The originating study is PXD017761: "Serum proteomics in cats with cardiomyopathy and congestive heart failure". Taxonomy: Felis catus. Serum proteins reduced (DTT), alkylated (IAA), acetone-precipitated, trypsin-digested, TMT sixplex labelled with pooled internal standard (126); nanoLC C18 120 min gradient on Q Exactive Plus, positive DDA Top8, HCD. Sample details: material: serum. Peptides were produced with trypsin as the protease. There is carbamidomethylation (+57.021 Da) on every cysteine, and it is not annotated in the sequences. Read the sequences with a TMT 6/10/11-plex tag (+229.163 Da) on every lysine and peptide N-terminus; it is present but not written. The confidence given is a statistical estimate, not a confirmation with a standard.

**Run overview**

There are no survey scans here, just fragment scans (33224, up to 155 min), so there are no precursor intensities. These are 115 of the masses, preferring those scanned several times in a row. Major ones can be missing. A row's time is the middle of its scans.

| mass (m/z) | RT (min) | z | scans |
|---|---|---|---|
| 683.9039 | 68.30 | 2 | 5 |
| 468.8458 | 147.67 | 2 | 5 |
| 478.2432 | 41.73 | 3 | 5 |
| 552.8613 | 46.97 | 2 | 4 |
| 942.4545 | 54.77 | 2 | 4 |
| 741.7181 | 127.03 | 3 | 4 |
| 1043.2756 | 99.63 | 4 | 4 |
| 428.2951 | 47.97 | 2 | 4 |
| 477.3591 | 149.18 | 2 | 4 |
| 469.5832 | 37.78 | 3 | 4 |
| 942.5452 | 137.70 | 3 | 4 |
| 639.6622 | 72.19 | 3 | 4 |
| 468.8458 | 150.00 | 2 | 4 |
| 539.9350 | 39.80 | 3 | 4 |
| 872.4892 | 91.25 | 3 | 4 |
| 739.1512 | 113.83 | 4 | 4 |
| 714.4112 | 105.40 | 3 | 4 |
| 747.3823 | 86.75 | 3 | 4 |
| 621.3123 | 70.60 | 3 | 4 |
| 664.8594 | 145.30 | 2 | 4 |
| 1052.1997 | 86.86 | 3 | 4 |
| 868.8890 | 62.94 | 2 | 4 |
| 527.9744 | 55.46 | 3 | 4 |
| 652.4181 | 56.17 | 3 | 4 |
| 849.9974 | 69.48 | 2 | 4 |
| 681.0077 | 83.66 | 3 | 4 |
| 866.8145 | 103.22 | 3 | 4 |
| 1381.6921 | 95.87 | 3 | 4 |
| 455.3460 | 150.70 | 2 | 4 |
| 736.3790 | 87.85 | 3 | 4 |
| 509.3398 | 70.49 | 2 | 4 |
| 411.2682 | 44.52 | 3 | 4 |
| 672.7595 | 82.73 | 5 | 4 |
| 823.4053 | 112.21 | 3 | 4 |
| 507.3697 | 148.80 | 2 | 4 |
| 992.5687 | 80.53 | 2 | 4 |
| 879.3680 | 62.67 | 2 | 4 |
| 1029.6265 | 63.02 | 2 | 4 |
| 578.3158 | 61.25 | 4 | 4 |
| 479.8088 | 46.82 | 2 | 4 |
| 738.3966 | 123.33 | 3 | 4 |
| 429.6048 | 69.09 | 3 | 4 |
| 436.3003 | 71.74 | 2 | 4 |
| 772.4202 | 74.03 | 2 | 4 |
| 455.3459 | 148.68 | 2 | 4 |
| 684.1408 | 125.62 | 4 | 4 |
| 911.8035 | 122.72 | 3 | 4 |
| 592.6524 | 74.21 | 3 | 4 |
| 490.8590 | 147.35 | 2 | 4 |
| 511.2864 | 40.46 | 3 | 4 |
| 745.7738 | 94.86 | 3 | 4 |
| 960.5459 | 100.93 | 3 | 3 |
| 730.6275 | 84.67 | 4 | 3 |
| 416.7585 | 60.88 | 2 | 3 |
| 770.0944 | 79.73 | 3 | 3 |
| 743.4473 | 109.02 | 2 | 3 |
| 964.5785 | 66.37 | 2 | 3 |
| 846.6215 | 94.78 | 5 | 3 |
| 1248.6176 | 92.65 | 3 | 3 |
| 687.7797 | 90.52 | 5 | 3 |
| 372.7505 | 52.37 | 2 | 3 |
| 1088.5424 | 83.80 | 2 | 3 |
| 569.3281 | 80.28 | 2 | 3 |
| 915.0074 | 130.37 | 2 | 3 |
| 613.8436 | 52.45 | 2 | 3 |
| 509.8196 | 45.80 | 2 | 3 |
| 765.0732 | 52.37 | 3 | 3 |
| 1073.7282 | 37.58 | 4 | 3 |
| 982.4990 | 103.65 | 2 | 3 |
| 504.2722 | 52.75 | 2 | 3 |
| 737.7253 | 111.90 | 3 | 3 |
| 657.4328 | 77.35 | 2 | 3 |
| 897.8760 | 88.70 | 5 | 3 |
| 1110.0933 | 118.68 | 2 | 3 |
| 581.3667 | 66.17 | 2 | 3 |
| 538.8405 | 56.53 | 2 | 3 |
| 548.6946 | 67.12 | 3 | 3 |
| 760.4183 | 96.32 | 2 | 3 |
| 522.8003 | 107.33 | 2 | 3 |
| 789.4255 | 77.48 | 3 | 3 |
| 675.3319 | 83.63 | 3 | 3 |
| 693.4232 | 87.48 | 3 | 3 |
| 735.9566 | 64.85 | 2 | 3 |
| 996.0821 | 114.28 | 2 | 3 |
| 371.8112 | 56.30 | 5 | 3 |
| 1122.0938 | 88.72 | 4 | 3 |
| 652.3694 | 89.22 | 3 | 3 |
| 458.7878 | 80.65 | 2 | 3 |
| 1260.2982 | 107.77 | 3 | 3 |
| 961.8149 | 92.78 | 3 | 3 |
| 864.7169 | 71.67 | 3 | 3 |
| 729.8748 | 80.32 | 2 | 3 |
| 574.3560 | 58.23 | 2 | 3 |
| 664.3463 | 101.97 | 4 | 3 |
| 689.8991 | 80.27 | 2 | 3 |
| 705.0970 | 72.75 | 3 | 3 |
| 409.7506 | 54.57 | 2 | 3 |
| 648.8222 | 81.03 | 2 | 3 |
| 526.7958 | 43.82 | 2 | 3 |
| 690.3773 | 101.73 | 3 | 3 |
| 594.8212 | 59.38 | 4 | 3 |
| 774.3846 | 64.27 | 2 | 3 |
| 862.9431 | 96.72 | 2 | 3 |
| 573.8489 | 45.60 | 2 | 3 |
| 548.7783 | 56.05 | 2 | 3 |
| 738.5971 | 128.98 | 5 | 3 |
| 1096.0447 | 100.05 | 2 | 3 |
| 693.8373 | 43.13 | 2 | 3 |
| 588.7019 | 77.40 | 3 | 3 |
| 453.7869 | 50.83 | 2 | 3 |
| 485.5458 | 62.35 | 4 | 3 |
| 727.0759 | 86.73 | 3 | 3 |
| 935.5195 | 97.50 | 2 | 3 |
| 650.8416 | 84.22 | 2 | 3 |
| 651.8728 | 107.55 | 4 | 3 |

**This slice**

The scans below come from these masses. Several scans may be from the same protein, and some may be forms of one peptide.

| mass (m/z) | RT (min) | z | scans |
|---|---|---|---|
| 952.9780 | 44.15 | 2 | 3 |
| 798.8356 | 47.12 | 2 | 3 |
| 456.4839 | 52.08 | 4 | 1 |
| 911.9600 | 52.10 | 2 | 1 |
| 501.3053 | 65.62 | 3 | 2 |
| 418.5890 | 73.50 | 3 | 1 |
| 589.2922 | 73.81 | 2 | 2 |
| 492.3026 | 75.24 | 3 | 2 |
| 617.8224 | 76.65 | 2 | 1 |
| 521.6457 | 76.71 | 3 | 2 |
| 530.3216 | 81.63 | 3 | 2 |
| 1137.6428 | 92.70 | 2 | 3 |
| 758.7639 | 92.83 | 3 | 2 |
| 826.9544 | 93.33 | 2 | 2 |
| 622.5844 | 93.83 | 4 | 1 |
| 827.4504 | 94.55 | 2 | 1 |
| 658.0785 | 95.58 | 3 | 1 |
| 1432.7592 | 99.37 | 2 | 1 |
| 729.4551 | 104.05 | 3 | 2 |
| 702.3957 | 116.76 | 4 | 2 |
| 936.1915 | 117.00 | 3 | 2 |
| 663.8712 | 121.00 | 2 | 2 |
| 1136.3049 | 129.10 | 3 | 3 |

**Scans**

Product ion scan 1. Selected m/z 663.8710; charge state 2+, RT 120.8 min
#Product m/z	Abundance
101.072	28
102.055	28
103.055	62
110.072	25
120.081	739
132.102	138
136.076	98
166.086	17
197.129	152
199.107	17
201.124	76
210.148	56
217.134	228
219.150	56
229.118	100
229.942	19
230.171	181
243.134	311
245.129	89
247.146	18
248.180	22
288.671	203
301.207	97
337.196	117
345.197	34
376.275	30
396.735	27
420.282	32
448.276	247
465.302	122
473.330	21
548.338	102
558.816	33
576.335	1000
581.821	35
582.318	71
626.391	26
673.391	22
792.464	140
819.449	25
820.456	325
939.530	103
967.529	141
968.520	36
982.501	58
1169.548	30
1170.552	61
ID: AFQPFFVEL, near certain
Protein: Alpha-2-macroglobulin (A2M, A0ABI7YCN6)
Assigned peaks:
101.072  immonium Q
102.055  immonium E
120.081  immonium F
132.102  y1
201.124  internal VE-28
217.134  internal PF-28
219.150  internal FV-28
229.118  internal VE
230.171  whole tag
243.134  y2-18
245.129  internal PF
247.146  internal FV
301.207  b1
420.282  a2
448.276  b2
548.338  a3
576.335  b3
673.391  b4
792.464  a5
820.456  b5
939.530  a6
967.529  b6

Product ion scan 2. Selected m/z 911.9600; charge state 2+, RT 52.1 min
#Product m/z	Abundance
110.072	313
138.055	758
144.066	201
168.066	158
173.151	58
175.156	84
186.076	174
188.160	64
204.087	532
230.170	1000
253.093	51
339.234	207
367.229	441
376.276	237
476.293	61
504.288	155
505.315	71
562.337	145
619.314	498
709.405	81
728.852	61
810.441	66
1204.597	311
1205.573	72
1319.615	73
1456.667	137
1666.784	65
ID: HHDGSYSTFGEK, near certain
Protein: Alpha-2-macroglobulin (A2M, A0ABI7YCN6)
Assigned peaks:
110.072  immonium H
230.170  whole tag
253.093  internal HD
339.234  a1
367.229  b1
376.276  y1
476.293  a2
504.288  b2
505.315  y2
562.337  y3
619.314  b3
709.405  y4
728.852  y11^2
810.441  y5
1204.597  y9
1319.615  y10
1456.667  y11

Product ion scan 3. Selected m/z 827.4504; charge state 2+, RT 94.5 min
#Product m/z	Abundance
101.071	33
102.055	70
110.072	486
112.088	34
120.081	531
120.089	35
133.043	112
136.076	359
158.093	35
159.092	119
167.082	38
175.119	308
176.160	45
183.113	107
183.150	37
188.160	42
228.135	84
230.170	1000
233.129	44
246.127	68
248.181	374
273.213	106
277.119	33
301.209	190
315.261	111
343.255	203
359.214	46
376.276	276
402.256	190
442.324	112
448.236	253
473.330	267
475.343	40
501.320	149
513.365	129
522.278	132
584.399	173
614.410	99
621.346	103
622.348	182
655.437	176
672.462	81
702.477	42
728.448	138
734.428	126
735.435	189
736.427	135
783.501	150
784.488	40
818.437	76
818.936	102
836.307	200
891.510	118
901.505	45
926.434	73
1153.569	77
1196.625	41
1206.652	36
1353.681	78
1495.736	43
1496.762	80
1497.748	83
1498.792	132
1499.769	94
ID: ATVLNYLSN(+0.98)CIR, very likely
Protein: Alpha-2-macroglobulin (A2M, A0ABI7YCN6)
Assigned peaks:
112.088  immonium R-17
133.043  immonium C(cam)
136.076  immonium Y
158.093  y1-17
175.119  y1
230.170  whole tag
273.213  a1
301.209  b1
402.256  b2
448.236  y3
473.330  a3
501.320  b3
614.410  b4
728.448  b5
818.437  prec-18^2
818.936  prec-17^2
891.510  b6
926.434  y7
1153.569  y9
1206.652  b9
1353.681  y11

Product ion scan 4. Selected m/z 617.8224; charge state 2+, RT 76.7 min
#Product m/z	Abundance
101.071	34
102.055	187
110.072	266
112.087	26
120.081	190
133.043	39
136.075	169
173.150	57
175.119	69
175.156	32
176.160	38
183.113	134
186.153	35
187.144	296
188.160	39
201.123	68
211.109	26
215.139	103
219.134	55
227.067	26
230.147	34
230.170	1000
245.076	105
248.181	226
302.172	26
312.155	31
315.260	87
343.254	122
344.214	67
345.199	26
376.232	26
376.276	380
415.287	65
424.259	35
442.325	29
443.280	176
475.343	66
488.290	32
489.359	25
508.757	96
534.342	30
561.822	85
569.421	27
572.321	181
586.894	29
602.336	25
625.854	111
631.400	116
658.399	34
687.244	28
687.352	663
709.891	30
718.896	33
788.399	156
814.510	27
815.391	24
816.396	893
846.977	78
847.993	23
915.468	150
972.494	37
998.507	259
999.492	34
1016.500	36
ID: GGVEDEVTLS, near certain
Protein: Alpha-2-macroglobulin (A2M, A0ABI7YCN6)
Assigned peaks:
102.055  immonium E
201.123  y2-18
219.134  y2
230.170  whole tag
302.172  y3-18
344.214  b2
415.287  a3
443.280  b3
572.321  b4
687.352  b5
788.399  a6
816.396  b6
915.468  b7
998.507  b8-18
1016.500  b8

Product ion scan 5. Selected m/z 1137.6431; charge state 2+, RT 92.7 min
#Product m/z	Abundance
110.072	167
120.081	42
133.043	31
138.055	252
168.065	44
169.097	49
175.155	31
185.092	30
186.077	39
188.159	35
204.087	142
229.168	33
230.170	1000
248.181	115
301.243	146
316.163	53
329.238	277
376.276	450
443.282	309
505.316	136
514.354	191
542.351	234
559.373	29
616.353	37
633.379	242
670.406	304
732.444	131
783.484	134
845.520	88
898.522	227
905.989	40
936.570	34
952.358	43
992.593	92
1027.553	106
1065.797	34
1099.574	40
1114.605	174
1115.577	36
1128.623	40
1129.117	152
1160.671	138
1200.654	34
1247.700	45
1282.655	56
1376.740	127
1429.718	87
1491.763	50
ID: VNVQLDESPAFLVQEK, near certain
Protein: Alpha-2-macroglobulin (A2M, A0ABI7YCN6)
Assigned peaks:
120.081  immonium F
169.097  internal PA
185.092  internal SP
230.170  whole tag
301.243  a1
316.163  internal PAF
329.238  b1
376.276  y1
443.282  b2
505.316  y2
514.354  a3
542.351  b3
616.353  y3-17
633.379  y3
670.406  b4
732.444  y4
783.484  b5
845.520  y5
898.522  b6
992.593  y6
1027.553  b7
1114.605  b8
1128.623  prec-18^2
1129.117  prec-17^2
1160.671  y8
1247.700  y9
1376.740  y10
1491.763  y11

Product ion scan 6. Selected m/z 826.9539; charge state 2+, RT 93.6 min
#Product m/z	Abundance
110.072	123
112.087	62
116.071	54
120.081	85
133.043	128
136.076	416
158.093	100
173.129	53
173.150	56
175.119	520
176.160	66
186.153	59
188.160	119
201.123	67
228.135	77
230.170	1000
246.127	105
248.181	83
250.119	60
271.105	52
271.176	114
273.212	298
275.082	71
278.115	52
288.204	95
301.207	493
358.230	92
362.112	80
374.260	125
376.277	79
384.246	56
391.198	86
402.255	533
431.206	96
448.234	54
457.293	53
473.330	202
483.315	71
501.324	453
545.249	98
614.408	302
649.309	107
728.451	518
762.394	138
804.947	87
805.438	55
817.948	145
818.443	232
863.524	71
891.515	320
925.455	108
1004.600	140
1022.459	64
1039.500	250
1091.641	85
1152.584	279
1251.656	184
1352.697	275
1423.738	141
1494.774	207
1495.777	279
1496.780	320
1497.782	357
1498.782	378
Relative to scan 3, the neutral mass is about 0.99 Da lighter. Shared peaks include scan 3's b1, b2, b3, b4, b5, b6, y1 and y3. Shifted by that mass: scan 3's y7 to 925.455, y9 to 1152.584, y11 to 1352.697.
ID: ATVLNYLSNCIR, near certain
Protein: Alpha-2-macroglobulin (A2M, A0ABI7YCN6)
Assigned peaks:
112.087  immonium R-17
133.043  immonium C(cam)
136.076  immonium Y
158.093  y1-17
173.129  internal TV-28
175.119  y1
201.123  internal TV
228.135  internal LN
230.170  whole tag
250.119  internal NY-28
271.176  y2-17
273.212  a1
275.082  internal NC
278.115  internal NY
288.204  y2
301.207  b1
362.112  internal SNC
374.260  a2
384.246  b2-18
391.198  internal LNY
402.255  b2
431.206  y3-17
448.234  y3
473.330  a3
483.315  b3-18
501.324  b3
545.249  y4-17
614.408  b4
649.309  y5
728.451  b5
762.394  y6
817.948  prec-18^2
818.443  prec-17^2
863.524  a6
891.515  b6
925.455  y7
1004.600  b7
1039.500  y8
1152.584  y9
1251.656  y10
1352.697  y11

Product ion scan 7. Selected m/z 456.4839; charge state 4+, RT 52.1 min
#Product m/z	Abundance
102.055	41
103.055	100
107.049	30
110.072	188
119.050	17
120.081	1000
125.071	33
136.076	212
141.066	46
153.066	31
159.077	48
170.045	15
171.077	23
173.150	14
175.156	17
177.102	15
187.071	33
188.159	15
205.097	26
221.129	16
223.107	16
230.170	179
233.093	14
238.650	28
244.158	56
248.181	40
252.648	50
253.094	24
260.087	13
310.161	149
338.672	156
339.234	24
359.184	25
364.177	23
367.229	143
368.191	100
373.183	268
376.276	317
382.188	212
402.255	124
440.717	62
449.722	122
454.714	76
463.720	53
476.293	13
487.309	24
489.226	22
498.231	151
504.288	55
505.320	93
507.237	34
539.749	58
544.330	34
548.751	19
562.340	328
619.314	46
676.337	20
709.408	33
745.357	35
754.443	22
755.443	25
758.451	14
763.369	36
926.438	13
The same neutral mass as scan 2, in a different charge state and at about the same time. Shared peaks include that scan's b1, b2, b3, y1, y2, y3 and y4.
ID: HHDGSYSTFGEK, near certain
Protein: Alpha-2-macroglobulin (A2M, A0ABI7YCN6)
Assigned peaks:
102.055  immonium E
110.072  immonium H
120.081  immonium F
136.076  immonium Y
159.077  internal GE-28
177.102  internal FG-28
187.071  internal GE
205.097  internal FG
230.170  whole tag
244.158  y2-18^2
252.648  b2^2
253.094  internal HD
260.087  internal DGS
310.161  b3^2
338.672  b4^2
339.234  a1
367.229  b1
373.183  b5-18^2
376.276  y1
382.188  b5^2
454.714  b6-18^2
463.720  b6^2
476.293  a2
487.309  y2-18
498.231  b7-18^2
504.288  b2
505.320  y2
507.237  b7^2
544.330  y3-18
548.751  b8-18^2
562.340  y3
619.314  b3
676.337  b4
709.408  y4
745.357  b5-18
763.369  b5
926.438  b6

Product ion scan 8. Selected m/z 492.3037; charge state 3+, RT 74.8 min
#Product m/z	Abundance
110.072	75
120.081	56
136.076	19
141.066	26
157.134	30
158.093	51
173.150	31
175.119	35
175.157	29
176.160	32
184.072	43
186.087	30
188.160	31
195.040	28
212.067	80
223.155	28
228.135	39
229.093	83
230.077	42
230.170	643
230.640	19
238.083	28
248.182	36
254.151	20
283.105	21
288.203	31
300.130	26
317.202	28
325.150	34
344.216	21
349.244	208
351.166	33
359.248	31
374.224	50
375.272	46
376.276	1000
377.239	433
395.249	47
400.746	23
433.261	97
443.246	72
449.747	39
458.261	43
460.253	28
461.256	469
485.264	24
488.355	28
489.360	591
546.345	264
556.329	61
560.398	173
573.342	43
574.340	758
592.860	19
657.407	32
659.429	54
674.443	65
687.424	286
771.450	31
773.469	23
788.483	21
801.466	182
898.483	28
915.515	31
ID: SGSLLNNAIK, near certain
Protein: Alpha-2-macroglobulin (A2M, A0ABI7YCN6)
Assigned peaks:
158.093  internal NA-28
186.087  internal NA
228.135  internal LN
229.093  internal NN
230.170  whole tag
300.130  internal NNA
317.202  b1
359.248  y1-17
374.224  b2
376.276  y1
433.261  a3
443.246  b3-18
461.256  b3
489.360  y2
546.345  a4
556.329  b4-18
560.398  y3
574.340  b4
657.407  y4-17
659.429  a5
674.443  y4
687.424  b5
771.450  y5-17
773.469  a6
788.483  y5
801.466  b6
898.483  b7-17
915.515  b7

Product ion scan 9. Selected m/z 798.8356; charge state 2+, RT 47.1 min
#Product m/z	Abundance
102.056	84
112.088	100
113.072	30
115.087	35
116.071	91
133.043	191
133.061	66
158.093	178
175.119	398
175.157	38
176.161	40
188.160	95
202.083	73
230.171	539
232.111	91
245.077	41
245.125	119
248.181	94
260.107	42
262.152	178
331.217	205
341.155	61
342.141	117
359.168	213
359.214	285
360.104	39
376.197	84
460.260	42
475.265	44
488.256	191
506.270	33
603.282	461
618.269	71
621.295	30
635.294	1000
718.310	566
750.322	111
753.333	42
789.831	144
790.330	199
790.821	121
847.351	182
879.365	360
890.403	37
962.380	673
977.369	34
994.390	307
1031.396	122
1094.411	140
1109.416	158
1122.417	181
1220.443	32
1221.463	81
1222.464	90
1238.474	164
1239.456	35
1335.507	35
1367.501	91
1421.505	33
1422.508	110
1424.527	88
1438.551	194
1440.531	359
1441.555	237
ID: EEDDEDCVNSR, near certain
Protein: Alpha-2-macroglobulin (A2M, A0ABI7YCN6)
Assigned peaks:
102.056  immonium E
112.088  immonium R-17
133.043  immonium C(cam)
158.093  y1-17
175.119  y1
202.083  internal NS
230.171  whole tag
232.111  internal CV-28
245.077  internal ED
245.125  y2-17
260.107  internal CV
262.152  y2
331.217  a1
359.168  y3-17
359.214  b1
360.104  internal EDD
376.197  y3
460.260  a2
475.265  y4
488.256  b2
603.282  b3
618.269  y5-17
635.294  y5
718.310  b4
750.322  y6
789.831  prec-18^2
790.330  prec-17^2
847.351  b5
879.365  y7
962.380  b6
977.369  y8-17
994.390  y8
1094.411  a7
1109.416  y9
1122.417  b7
1220.443  y10-18
1238.474  y10

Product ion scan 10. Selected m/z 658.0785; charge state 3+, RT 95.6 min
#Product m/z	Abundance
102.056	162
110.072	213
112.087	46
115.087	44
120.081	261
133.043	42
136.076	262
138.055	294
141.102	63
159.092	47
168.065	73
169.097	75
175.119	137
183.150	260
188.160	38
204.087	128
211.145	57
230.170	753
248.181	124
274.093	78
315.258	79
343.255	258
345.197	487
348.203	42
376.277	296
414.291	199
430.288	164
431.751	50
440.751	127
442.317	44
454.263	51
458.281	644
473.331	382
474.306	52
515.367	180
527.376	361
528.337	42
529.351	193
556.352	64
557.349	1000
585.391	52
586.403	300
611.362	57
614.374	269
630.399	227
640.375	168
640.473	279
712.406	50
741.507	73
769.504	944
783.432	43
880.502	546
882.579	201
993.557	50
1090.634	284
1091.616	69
ID: IALLEIPLPATHTVVR, near certain
Protein: Alpha-2-macroglobulin (A2M, A0ABI7YCN6)
Assigned peaks:
102.056  immonium E
110.072  immonium H
112.087  immonium R-17
175.119  y1
230.170  whole tag
315.258  a1
343.255  b1
414.291  b2
431.751  y8-18^2
440.751  y8^2
474.306  y4
527.376  b3
611.362  y5
712.406  y6
741.507  a5
769.504  b5
880.502  y8
882.579  b6
1090.634  y10

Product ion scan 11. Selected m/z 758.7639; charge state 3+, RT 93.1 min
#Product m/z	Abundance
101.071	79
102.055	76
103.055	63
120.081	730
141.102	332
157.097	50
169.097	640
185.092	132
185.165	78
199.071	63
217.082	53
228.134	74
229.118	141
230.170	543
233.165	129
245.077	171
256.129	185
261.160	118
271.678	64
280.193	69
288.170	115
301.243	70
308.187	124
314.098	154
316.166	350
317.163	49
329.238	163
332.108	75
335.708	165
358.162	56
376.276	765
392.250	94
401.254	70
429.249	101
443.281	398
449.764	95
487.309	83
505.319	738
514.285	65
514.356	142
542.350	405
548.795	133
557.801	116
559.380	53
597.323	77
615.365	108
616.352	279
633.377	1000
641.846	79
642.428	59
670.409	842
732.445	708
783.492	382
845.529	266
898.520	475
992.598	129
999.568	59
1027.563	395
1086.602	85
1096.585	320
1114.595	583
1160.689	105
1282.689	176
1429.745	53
The same neutral mass as scan 5, at another charge and at about the same time. The peaks in common include scan 5's b8, y1, y2, y3, y4, y5, y6 and y8.
ID: VNVQLDESPAFLVQEK, near certain
Protein: Alpha-2-macroglobulin (A2M, A0ABI7YCN6)
Assigned peaks:
101.071  immonium Q
102.055  immonium E
120.081  immonium F
141.102  internal PA-28
157.097  internal SP-28
169.097  internal PA
185.092  internal SP
199.071  internal ES-18
217.082  internal ES
228.134  internal VQ
229.118  internal LD
230.170  whole tag
233.165  internal FL-28
245.077  internal DE
256.129  internal SPA
261.160  internal FL
301.243  a1
308.187  y3-18^2
314.098  internal DES-18
316.166  internal PAF
329.238  b1
332.108  internal DES
358.162  internal LDE
376.276  y1
429.249  internal PAFL
443.281  b2
487.309  y2-18
505.319  y2
514.356  a3
542.350  b3
615.365  y3-18
616.352  y3-17
633.377  y3
670.409  b4
732.445  y4
783.492  b5
845.529  y5
898.520  b6
992.598  y6
999.568  a7
1027.563  b7
1086.602  a8
1096.585  b8-18
1114.595  b8
1160.689  y8
1282.689  b10
1429.745  b11

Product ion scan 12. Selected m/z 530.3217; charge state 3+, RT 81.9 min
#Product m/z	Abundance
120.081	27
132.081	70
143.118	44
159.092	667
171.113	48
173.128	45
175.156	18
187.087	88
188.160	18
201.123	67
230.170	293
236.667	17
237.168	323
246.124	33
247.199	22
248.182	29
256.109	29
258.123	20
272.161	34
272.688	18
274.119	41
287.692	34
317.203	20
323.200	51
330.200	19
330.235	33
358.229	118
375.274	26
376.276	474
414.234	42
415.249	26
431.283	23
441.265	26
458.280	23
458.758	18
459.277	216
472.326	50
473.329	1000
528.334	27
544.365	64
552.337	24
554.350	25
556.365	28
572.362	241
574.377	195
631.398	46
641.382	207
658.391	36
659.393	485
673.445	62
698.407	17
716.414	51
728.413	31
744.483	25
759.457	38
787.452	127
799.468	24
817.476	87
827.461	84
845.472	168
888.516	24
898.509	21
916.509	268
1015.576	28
ID: QTLSWAVTPK, near certain
Protein: Alpha-2-macroglobulin (A2M, A0ABI7YCN6)
Assigned peaks:
143.118  internal AV-28
159.092  immonium W
171.113  internal AV
173.128  internal LS-28
201.123  internal LS
230.170  whole tag
237.168  y2^2
246.124  internal SW-28
256.109  internal SW-18
258.123  internal WA
272.161  internal AVT
274.119  internal SW
287.692  y3^2
330.235  a1
358.229  b1
376.276  y1
431.283  a2
441.265  b2-18
459.277  b2
473.329  y2
544.365  a3
554.350  b3-18
556.365  y3-18
572.362  b3
574.377  y3
631.398  a4
641.382  b4-18
659.393  b4
673.445  y4
744.483  y5
817.476  a5
827.461  b5-18
845.472  b5
888.516  a6
916.509  b6
1015.576  b7

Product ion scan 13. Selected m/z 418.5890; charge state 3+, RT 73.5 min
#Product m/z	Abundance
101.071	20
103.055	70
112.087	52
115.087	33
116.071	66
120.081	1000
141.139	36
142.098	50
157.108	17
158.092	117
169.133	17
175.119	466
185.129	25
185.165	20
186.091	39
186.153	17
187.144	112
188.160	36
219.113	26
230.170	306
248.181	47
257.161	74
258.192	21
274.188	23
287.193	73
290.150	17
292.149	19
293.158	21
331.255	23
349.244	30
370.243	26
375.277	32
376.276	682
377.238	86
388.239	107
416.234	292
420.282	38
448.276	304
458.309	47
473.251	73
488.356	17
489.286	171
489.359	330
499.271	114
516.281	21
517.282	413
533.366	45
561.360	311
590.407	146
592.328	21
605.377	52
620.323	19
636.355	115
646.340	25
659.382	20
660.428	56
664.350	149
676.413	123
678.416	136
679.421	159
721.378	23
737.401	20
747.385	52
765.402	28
ID: GETFTLK, near certain
Protein: Alpha-2-macroglobulin (A2M, A0ABI7YCN6)
Assigned peaks:
120.081  immonium F
230.170  whole tag
287.193  b1
376.276  y1
388.239  a2
416.234  b2
489.286  a3
489.359  y2
499.271  b3-18
517.282  b3
590.407  y3
636.355  a4
646.340  b4-18
664.350  b4
737.401  a5
747.385  b5-18
765.402  b5

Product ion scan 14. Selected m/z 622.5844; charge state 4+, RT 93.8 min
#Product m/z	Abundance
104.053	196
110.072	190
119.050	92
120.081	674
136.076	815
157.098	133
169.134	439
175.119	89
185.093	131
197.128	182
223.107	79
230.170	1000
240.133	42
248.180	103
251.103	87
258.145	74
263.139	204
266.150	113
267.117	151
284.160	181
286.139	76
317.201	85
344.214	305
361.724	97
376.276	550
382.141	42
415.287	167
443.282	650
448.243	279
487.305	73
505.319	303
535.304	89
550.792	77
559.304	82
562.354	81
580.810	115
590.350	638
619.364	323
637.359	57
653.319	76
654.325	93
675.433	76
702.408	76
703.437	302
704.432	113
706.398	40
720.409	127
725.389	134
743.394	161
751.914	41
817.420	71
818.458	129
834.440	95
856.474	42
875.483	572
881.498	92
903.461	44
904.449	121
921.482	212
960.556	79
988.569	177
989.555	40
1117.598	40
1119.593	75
ID: NVFIN(+0.98)GIMYSPVSNTNEK at M+1, very likely
Protein: Alpha-2-macroglobulin (A2M, A0ABI7YCN6)
Assigned peaks:
104.053  immonium M
120.081  immonium F
136.076  immonium Y
157.098  internal SP-28
169.134  internal PV-28
185.093  internal SP
197.128  internal PV
223.107  internal YS-28
230.170  whole tag
251.103  internal YS
266.150  internal SPV-18
284.160  internal SPV
286.139  internal IN(+0.98)G
344.214  b1
376.276  y1
382.141  internal MYS
415.287  a2
443.282  b2
487.305  y2-18
505.319  y2
550.792  y8-17^2
559.304  y8^2
562.354  a3
590.350  b3
619.364  y3
702.408  y4-18
703.437  b4
720.409  y4
817.420  y5-17
818.458  b5
834.440  y5
875.483  b6
903.461  y6-18
904.449  y6-17
921.482  y6
988.569  b7
1117.598  y8
1119.593  b8

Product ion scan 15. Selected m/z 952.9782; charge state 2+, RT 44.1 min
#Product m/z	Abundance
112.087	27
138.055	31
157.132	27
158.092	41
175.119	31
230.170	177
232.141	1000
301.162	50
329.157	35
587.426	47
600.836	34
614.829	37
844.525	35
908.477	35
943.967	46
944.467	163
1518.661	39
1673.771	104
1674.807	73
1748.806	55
ID: KQESHCICGN(+0.98)GR, toss-up
Protein: Alpha-2-macroglobulin (A2M, A0ABI7YCN6), if the peptide is right
Assigned peaks:
112.087  immonium R-17
158.092  y1-17
175.119  y1
230.170  whole tag
232.141  y2
329.157  y3-18
587.426  b1
614.829  b6^2
844.525  b3
943.967  prec-18^2
944.467  prec-17^2

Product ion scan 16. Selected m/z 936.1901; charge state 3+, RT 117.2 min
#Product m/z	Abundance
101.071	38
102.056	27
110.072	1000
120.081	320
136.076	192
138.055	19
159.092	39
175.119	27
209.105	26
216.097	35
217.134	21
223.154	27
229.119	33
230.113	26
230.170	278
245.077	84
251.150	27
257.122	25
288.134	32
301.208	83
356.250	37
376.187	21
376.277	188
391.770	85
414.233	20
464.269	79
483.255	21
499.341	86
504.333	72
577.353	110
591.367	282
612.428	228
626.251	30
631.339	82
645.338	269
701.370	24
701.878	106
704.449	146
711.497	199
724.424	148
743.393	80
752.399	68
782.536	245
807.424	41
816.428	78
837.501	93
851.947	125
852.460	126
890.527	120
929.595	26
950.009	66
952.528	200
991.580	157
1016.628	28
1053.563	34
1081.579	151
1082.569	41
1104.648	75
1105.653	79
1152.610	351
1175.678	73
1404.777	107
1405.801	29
ID: AYIFIDEAHITQALTWLSQK, near certain
Protein: Alpha-2-macroglobulin (A2M, A0ABI7YCN6)
Assigned peaks:
101.071  immonium Q
102.056  immonium E
110.072  immonium H
120.081  immonium F
136.076  immonium Y
159.092  immonium W
209.105  internal AH
216.097  internal SQ
223.154  internal HI-28
229.119  internal ID
230.113  internal TQ
230.170  whole tag
245.077  internal DE
251.150  internal HI
288.134  internal TW
301.208  b1
376.187  internal FID
376.277  y1
414.233  internal ITQA
464.269  b2
504.333  y2
577.353  b3
591.367  y3
645.338  b9^2
701.878  b10^2
704.449  y4
724.424  b4
743.393  b11-18^2
752.399  b11^2
807.424  b12-18^2
816.428  b12^2
837.501  b5
851.947  b13^2
890.527  y5
950.009  b15-18^2
952.528  b6
991.580  y6
1081.579  b7
1104.648  y7
1105.653  y7 isotope
1152.610  b8
1175.678  y8

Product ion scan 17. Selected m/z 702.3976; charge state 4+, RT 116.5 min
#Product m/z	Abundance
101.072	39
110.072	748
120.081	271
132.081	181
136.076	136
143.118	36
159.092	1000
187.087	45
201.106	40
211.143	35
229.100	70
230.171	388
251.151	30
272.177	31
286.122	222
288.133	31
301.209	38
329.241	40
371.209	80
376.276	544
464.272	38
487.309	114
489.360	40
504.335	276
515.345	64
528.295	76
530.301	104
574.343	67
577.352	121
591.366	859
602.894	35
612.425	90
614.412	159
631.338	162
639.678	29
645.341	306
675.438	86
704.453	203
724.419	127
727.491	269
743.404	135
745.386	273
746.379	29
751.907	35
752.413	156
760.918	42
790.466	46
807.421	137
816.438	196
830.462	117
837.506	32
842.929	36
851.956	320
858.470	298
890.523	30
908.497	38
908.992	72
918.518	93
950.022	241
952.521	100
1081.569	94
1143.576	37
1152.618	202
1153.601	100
Same neutral mass as scan 16, at another charge. Recurring here: scan 16's b11^2, b12^2, b13^2, y1, y2, y3, y4 and y5.
ID: AYIFIDEAHITQALTWLSQK, near certain
Protein: Alpha-2-macroglobulin (A2M, A0ABI7YCN6)
Assigned peaks:
101.072  immonium Q
110.072  immonium H
120.081  immonium F
136.076  immonium Y
159.092  immonium W
230.171  whole tag
251.151  internal HI
288.133  internal TW
301.209  b1
376.276  y1
464.272  b2
487.309  y2-17
504.335  y2
574.343  y3-17
577.352  b3
591.366  y3
645.341  b9^2
704.453  y4
724.419  b4
743.404  b11-18^2
752.413  b11^2
807.421  b12-18^2
816.438  b12^2
837.506  b5
851.956  b13^2
890.523  y5
908.497  b14^2
908.992  b14^2 isotope
950.022  b15-18^2
952.521  b6
1081.569  b7
1152.618  b8
Apparently also in the isolation window: VVSVLPILHQDWLK [z=3] - y2 489.360, b4 614.412, y3 675.438, b5 727.491, y4 790.466

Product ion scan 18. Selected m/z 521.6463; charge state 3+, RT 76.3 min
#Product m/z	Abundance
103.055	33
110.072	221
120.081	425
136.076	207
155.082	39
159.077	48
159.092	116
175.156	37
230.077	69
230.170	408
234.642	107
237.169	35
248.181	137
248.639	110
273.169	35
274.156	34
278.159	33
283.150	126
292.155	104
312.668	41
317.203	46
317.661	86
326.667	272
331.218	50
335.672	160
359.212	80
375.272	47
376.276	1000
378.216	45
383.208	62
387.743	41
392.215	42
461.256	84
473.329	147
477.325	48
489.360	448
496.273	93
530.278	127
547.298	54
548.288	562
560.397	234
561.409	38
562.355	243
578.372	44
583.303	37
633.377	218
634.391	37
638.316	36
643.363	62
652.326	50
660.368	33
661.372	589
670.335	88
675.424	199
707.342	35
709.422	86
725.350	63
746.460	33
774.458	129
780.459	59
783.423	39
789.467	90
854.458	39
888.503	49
Compared with scan 8, the neutral mass is about 88.03 Da heavier. Recurring here: scan 8's b1, y1, y2 and y3.
ID: SSGSLLNN(+0.98)AIK, near certain
Protein: Alpha-2-macroglobulin (A2M, A0ABI7YCN6)
Assigned peaks:
230.077  internal NN(+0.98)
230.170  whole tag
317.203  b1
376.276  y1
461.256  b3
489.360  y2
530.278  b4-18
548.288  b4
560.397  y3
633.377  a5
643.363  b5-18
661.372  b5
675.424  y4
746.460  a6
774.458  b6
789.467  y5
888.503  b7

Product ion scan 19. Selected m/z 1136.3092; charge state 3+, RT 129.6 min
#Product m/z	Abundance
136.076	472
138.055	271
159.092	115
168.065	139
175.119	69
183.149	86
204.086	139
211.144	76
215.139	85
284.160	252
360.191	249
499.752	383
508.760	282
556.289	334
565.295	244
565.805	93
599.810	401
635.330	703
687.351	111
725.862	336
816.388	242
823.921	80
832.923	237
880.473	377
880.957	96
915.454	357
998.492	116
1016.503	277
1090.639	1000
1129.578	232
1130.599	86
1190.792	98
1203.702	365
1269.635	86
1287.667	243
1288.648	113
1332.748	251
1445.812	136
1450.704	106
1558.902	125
Compared with scan 4, this peptide measures about 2172.28 Da heavier. The peaks in common include scan 4's b5, b6, b7 and b8.
ID: GGVEDEVTLSAYITIALLEIPLPATHTVVR, very likely
Protein: Alpha-2-macroglobulin (A2M, A0ABI7YCN6)
Assigned peaks:
136.076  immonium Y
175.119  y1
183.149  internal IP-28
211.144  internal IP
215.139  internal TL
687.351  b5
816.388  b6
915.454  b7
998.492  b8-18
1016.503  b8
1090.639  y10
1129.578  b9
1203.702  y11
1269.635  b11-18
1287.667  b11
1332.748  y12
1445.812  y13
1450.704  b12
1558.902  y14

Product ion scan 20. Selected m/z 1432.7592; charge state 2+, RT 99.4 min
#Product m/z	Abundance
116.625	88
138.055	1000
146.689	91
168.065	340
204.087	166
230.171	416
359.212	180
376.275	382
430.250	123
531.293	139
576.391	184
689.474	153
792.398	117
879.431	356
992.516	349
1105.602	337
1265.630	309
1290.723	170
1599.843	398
ID: EATFNSLLCPPDTGVSEQLSLK, near certain
Protein: Alpha-2-macroglobulin (A2M, A0ABI7YCN6)
Assigned peaks:
230.171  whole tag
359.212  b1
376.275  y1
430.250  b2
531.293  b3
576.391  y3
689.474  y4
792.398  b5
879.431  b6
992.516  b7
1105.602  b8
1265.630  b9
1290.723  y10
1599.843  y13

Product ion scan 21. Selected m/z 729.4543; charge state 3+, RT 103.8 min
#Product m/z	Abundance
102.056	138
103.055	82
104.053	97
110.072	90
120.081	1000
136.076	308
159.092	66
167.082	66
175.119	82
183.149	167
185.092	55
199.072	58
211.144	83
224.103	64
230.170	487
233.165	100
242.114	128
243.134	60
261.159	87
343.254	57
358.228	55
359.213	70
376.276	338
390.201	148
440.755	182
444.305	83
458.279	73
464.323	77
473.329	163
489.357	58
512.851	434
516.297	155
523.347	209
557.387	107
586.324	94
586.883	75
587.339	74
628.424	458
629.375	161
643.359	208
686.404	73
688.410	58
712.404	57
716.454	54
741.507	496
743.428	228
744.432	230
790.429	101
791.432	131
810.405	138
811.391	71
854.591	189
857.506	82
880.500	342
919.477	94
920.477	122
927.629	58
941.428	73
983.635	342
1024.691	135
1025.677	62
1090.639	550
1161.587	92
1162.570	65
Compared with scan 10, this peptide measures about 214.13 Da heavier. Recurring here: that scan's b1, y1, y6, y8, y8^2 and y10. Moved by the same mass: that scan's b2 to 628.424 (b4 here), b3 to 741.507 (b5 here), b5 to 983.635 (b7 here).
ID: ITIALLEIPLPATHTVVR, near certain
Protein: Alpha-2-macroglobulin (A2M, A0ABI7YCN6)
Assigned peaks:
102.056  immonium E
110.072  immonium H
175.119  y1
230.170  whole tag
343.254  b1
440.755  y8^2
444.305  b2
557.387  b3
628.424  b4
712.404  y6
741.507  b5
854.591  b6
880.500  y8
983.635  b7
1090.639  y10

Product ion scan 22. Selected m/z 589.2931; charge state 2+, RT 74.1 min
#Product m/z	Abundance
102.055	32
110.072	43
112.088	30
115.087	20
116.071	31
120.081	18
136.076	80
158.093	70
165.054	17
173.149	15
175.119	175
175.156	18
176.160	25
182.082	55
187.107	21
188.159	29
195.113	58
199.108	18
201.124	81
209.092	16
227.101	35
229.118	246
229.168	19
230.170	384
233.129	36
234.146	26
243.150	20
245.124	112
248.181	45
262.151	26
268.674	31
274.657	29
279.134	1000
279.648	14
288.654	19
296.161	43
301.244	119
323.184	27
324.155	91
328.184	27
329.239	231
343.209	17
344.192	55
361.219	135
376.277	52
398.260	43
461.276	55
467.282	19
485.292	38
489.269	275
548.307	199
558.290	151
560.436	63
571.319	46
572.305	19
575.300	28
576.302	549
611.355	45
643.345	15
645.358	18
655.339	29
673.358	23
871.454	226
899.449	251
ID: VCSPPEPY, near certain
Protein: Alpha-2-macroglobulin (A2M, A0ABI7YCN6)
Assigned peaks:
102.055  immonium E
136.076  immonium Y
182.082  y1
195.113  internal PP
199.108  internal PE-28
209.092  internal PE-18
227.101  internal PE
230.170  whole tag
279.134  y2
301.244  a1
324.155  internal PPE
329.239  b1
461.276  a2
489.269  b2
548.307  a3
558.290  b3-18
576.302  b3
645.358  a4
655.339  b4-18
673.358  b4
871.454  a6
899.449  b6

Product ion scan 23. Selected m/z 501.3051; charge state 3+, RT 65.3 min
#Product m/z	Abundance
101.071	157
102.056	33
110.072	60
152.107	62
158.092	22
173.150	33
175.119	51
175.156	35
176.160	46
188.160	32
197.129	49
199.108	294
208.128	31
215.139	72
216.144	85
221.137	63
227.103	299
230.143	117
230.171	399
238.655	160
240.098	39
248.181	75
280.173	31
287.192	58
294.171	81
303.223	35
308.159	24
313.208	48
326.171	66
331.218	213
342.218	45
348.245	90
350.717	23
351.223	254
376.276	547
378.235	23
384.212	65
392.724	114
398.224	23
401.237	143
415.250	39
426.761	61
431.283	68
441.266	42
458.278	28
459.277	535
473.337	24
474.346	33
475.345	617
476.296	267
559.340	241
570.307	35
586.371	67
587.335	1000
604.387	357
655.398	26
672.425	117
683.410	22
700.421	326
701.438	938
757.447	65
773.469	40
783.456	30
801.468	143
ID: TQQLTPEVK, near certain
Protein: Alpha-2-macroglobulin (A2M, A0ABI7YCN6)
Assigned peaks:
101.071  immonium Q
102.056  immonium E
197.129  internal LT-18
199.108  internal TP
215.139  internal LT
227.103  internal PE
230.171  whole tag
303.223  a1
308.159  internal PEV-18
326.171  internal PEV
331.218  b1
342.218  y4-18^2
351.223  y4^2
376.276  y1
431.283  a2
441.266  b2-18
459.277  b2
475.345  y2
559.340  a3
570.307  b3-17
586.371  y3-18
587.335  b3
604.387  y3
672.425  a4
700.421  b4
701.438  y4
773.469  a5
783.456  b5-18
801.468  b5

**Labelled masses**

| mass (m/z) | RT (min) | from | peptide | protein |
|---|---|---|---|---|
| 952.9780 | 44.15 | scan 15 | KQESHCICGN(+0.98)GR (uncertain) | A2M, if the peptide is right |
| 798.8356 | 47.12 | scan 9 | EEDDEDCVNSR | A2M |
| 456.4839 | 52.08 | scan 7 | HHDGSYSTFGEK | A2M |
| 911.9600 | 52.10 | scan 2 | HHDGSYSTFGEK | A2M |
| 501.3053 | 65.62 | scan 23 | TQQLTPEVK | A2M |
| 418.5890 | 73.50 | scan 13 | GETFTLK | A2M |
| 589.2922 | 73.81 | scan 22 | VCSPPEPY | A2M |
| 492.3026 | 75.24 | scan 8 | SGSLLNNAIK | A2M |
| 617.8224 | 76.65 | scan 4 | GGVEDEVTLS | A2M |
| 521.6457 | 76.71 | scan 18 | SSGSLLNN(+0.98)AIK | A2M |
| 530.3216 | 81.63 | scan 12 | QTLSWAVTPK | A2M |
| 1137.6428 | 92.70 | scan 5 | VNVQLDESPAFLVQEK | A2M |
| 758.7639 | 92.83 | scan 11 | VNVQLDESPAFLVQEK | A2M |
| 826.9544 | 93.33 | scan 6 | ATVLNYLSNCIR | A2M |
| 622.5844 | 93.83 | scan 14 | NVFIN(+0.98)GIMYSPVSNTNEK at M+1 | A2M |
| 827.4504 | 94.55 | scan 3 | ATVLNYLSN(+0.98)CIR | A2M |
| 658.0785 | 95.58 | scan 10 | IALLEIPLPATHTVVR | A2M |
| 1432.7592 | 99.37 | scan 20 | EATFNSLLCPPDTGVSEQLSLK | A2M |
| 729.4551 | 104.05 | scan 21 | ITIALLEIPLPATHTVVR | A2M |
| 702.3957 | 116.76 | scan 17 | AYIFIDEAHITQALTWLSQK | A2M |
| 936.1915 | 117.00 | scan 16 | AYIFIDEAHITQALTWLSQK | A2M |
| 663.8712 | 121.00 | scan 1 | AFQPFFVEL | A2M |
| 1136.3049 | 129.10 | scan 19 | GGVEDEVTLSAYITIALLEIPLPATHTVVR | A2M |

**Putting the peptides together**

- Scans 1, 2, 3, 4, 5, 6, 7, 8, 9, 10, 11, 12, 13, 14, 16, 17, 18, 19, 20, 21, 22 and 23: 18 peptides of Alpha-2-macroglobulin (A2M, A0ABI7YCN6). These scans cover residues 627-655, 679-686, 780-788, 797-831, 844-853, 903-924, 983-991, 1010-1021, 1044-1063 and 1072-1112 of its 1464 residues. Scan 15 may belong here too.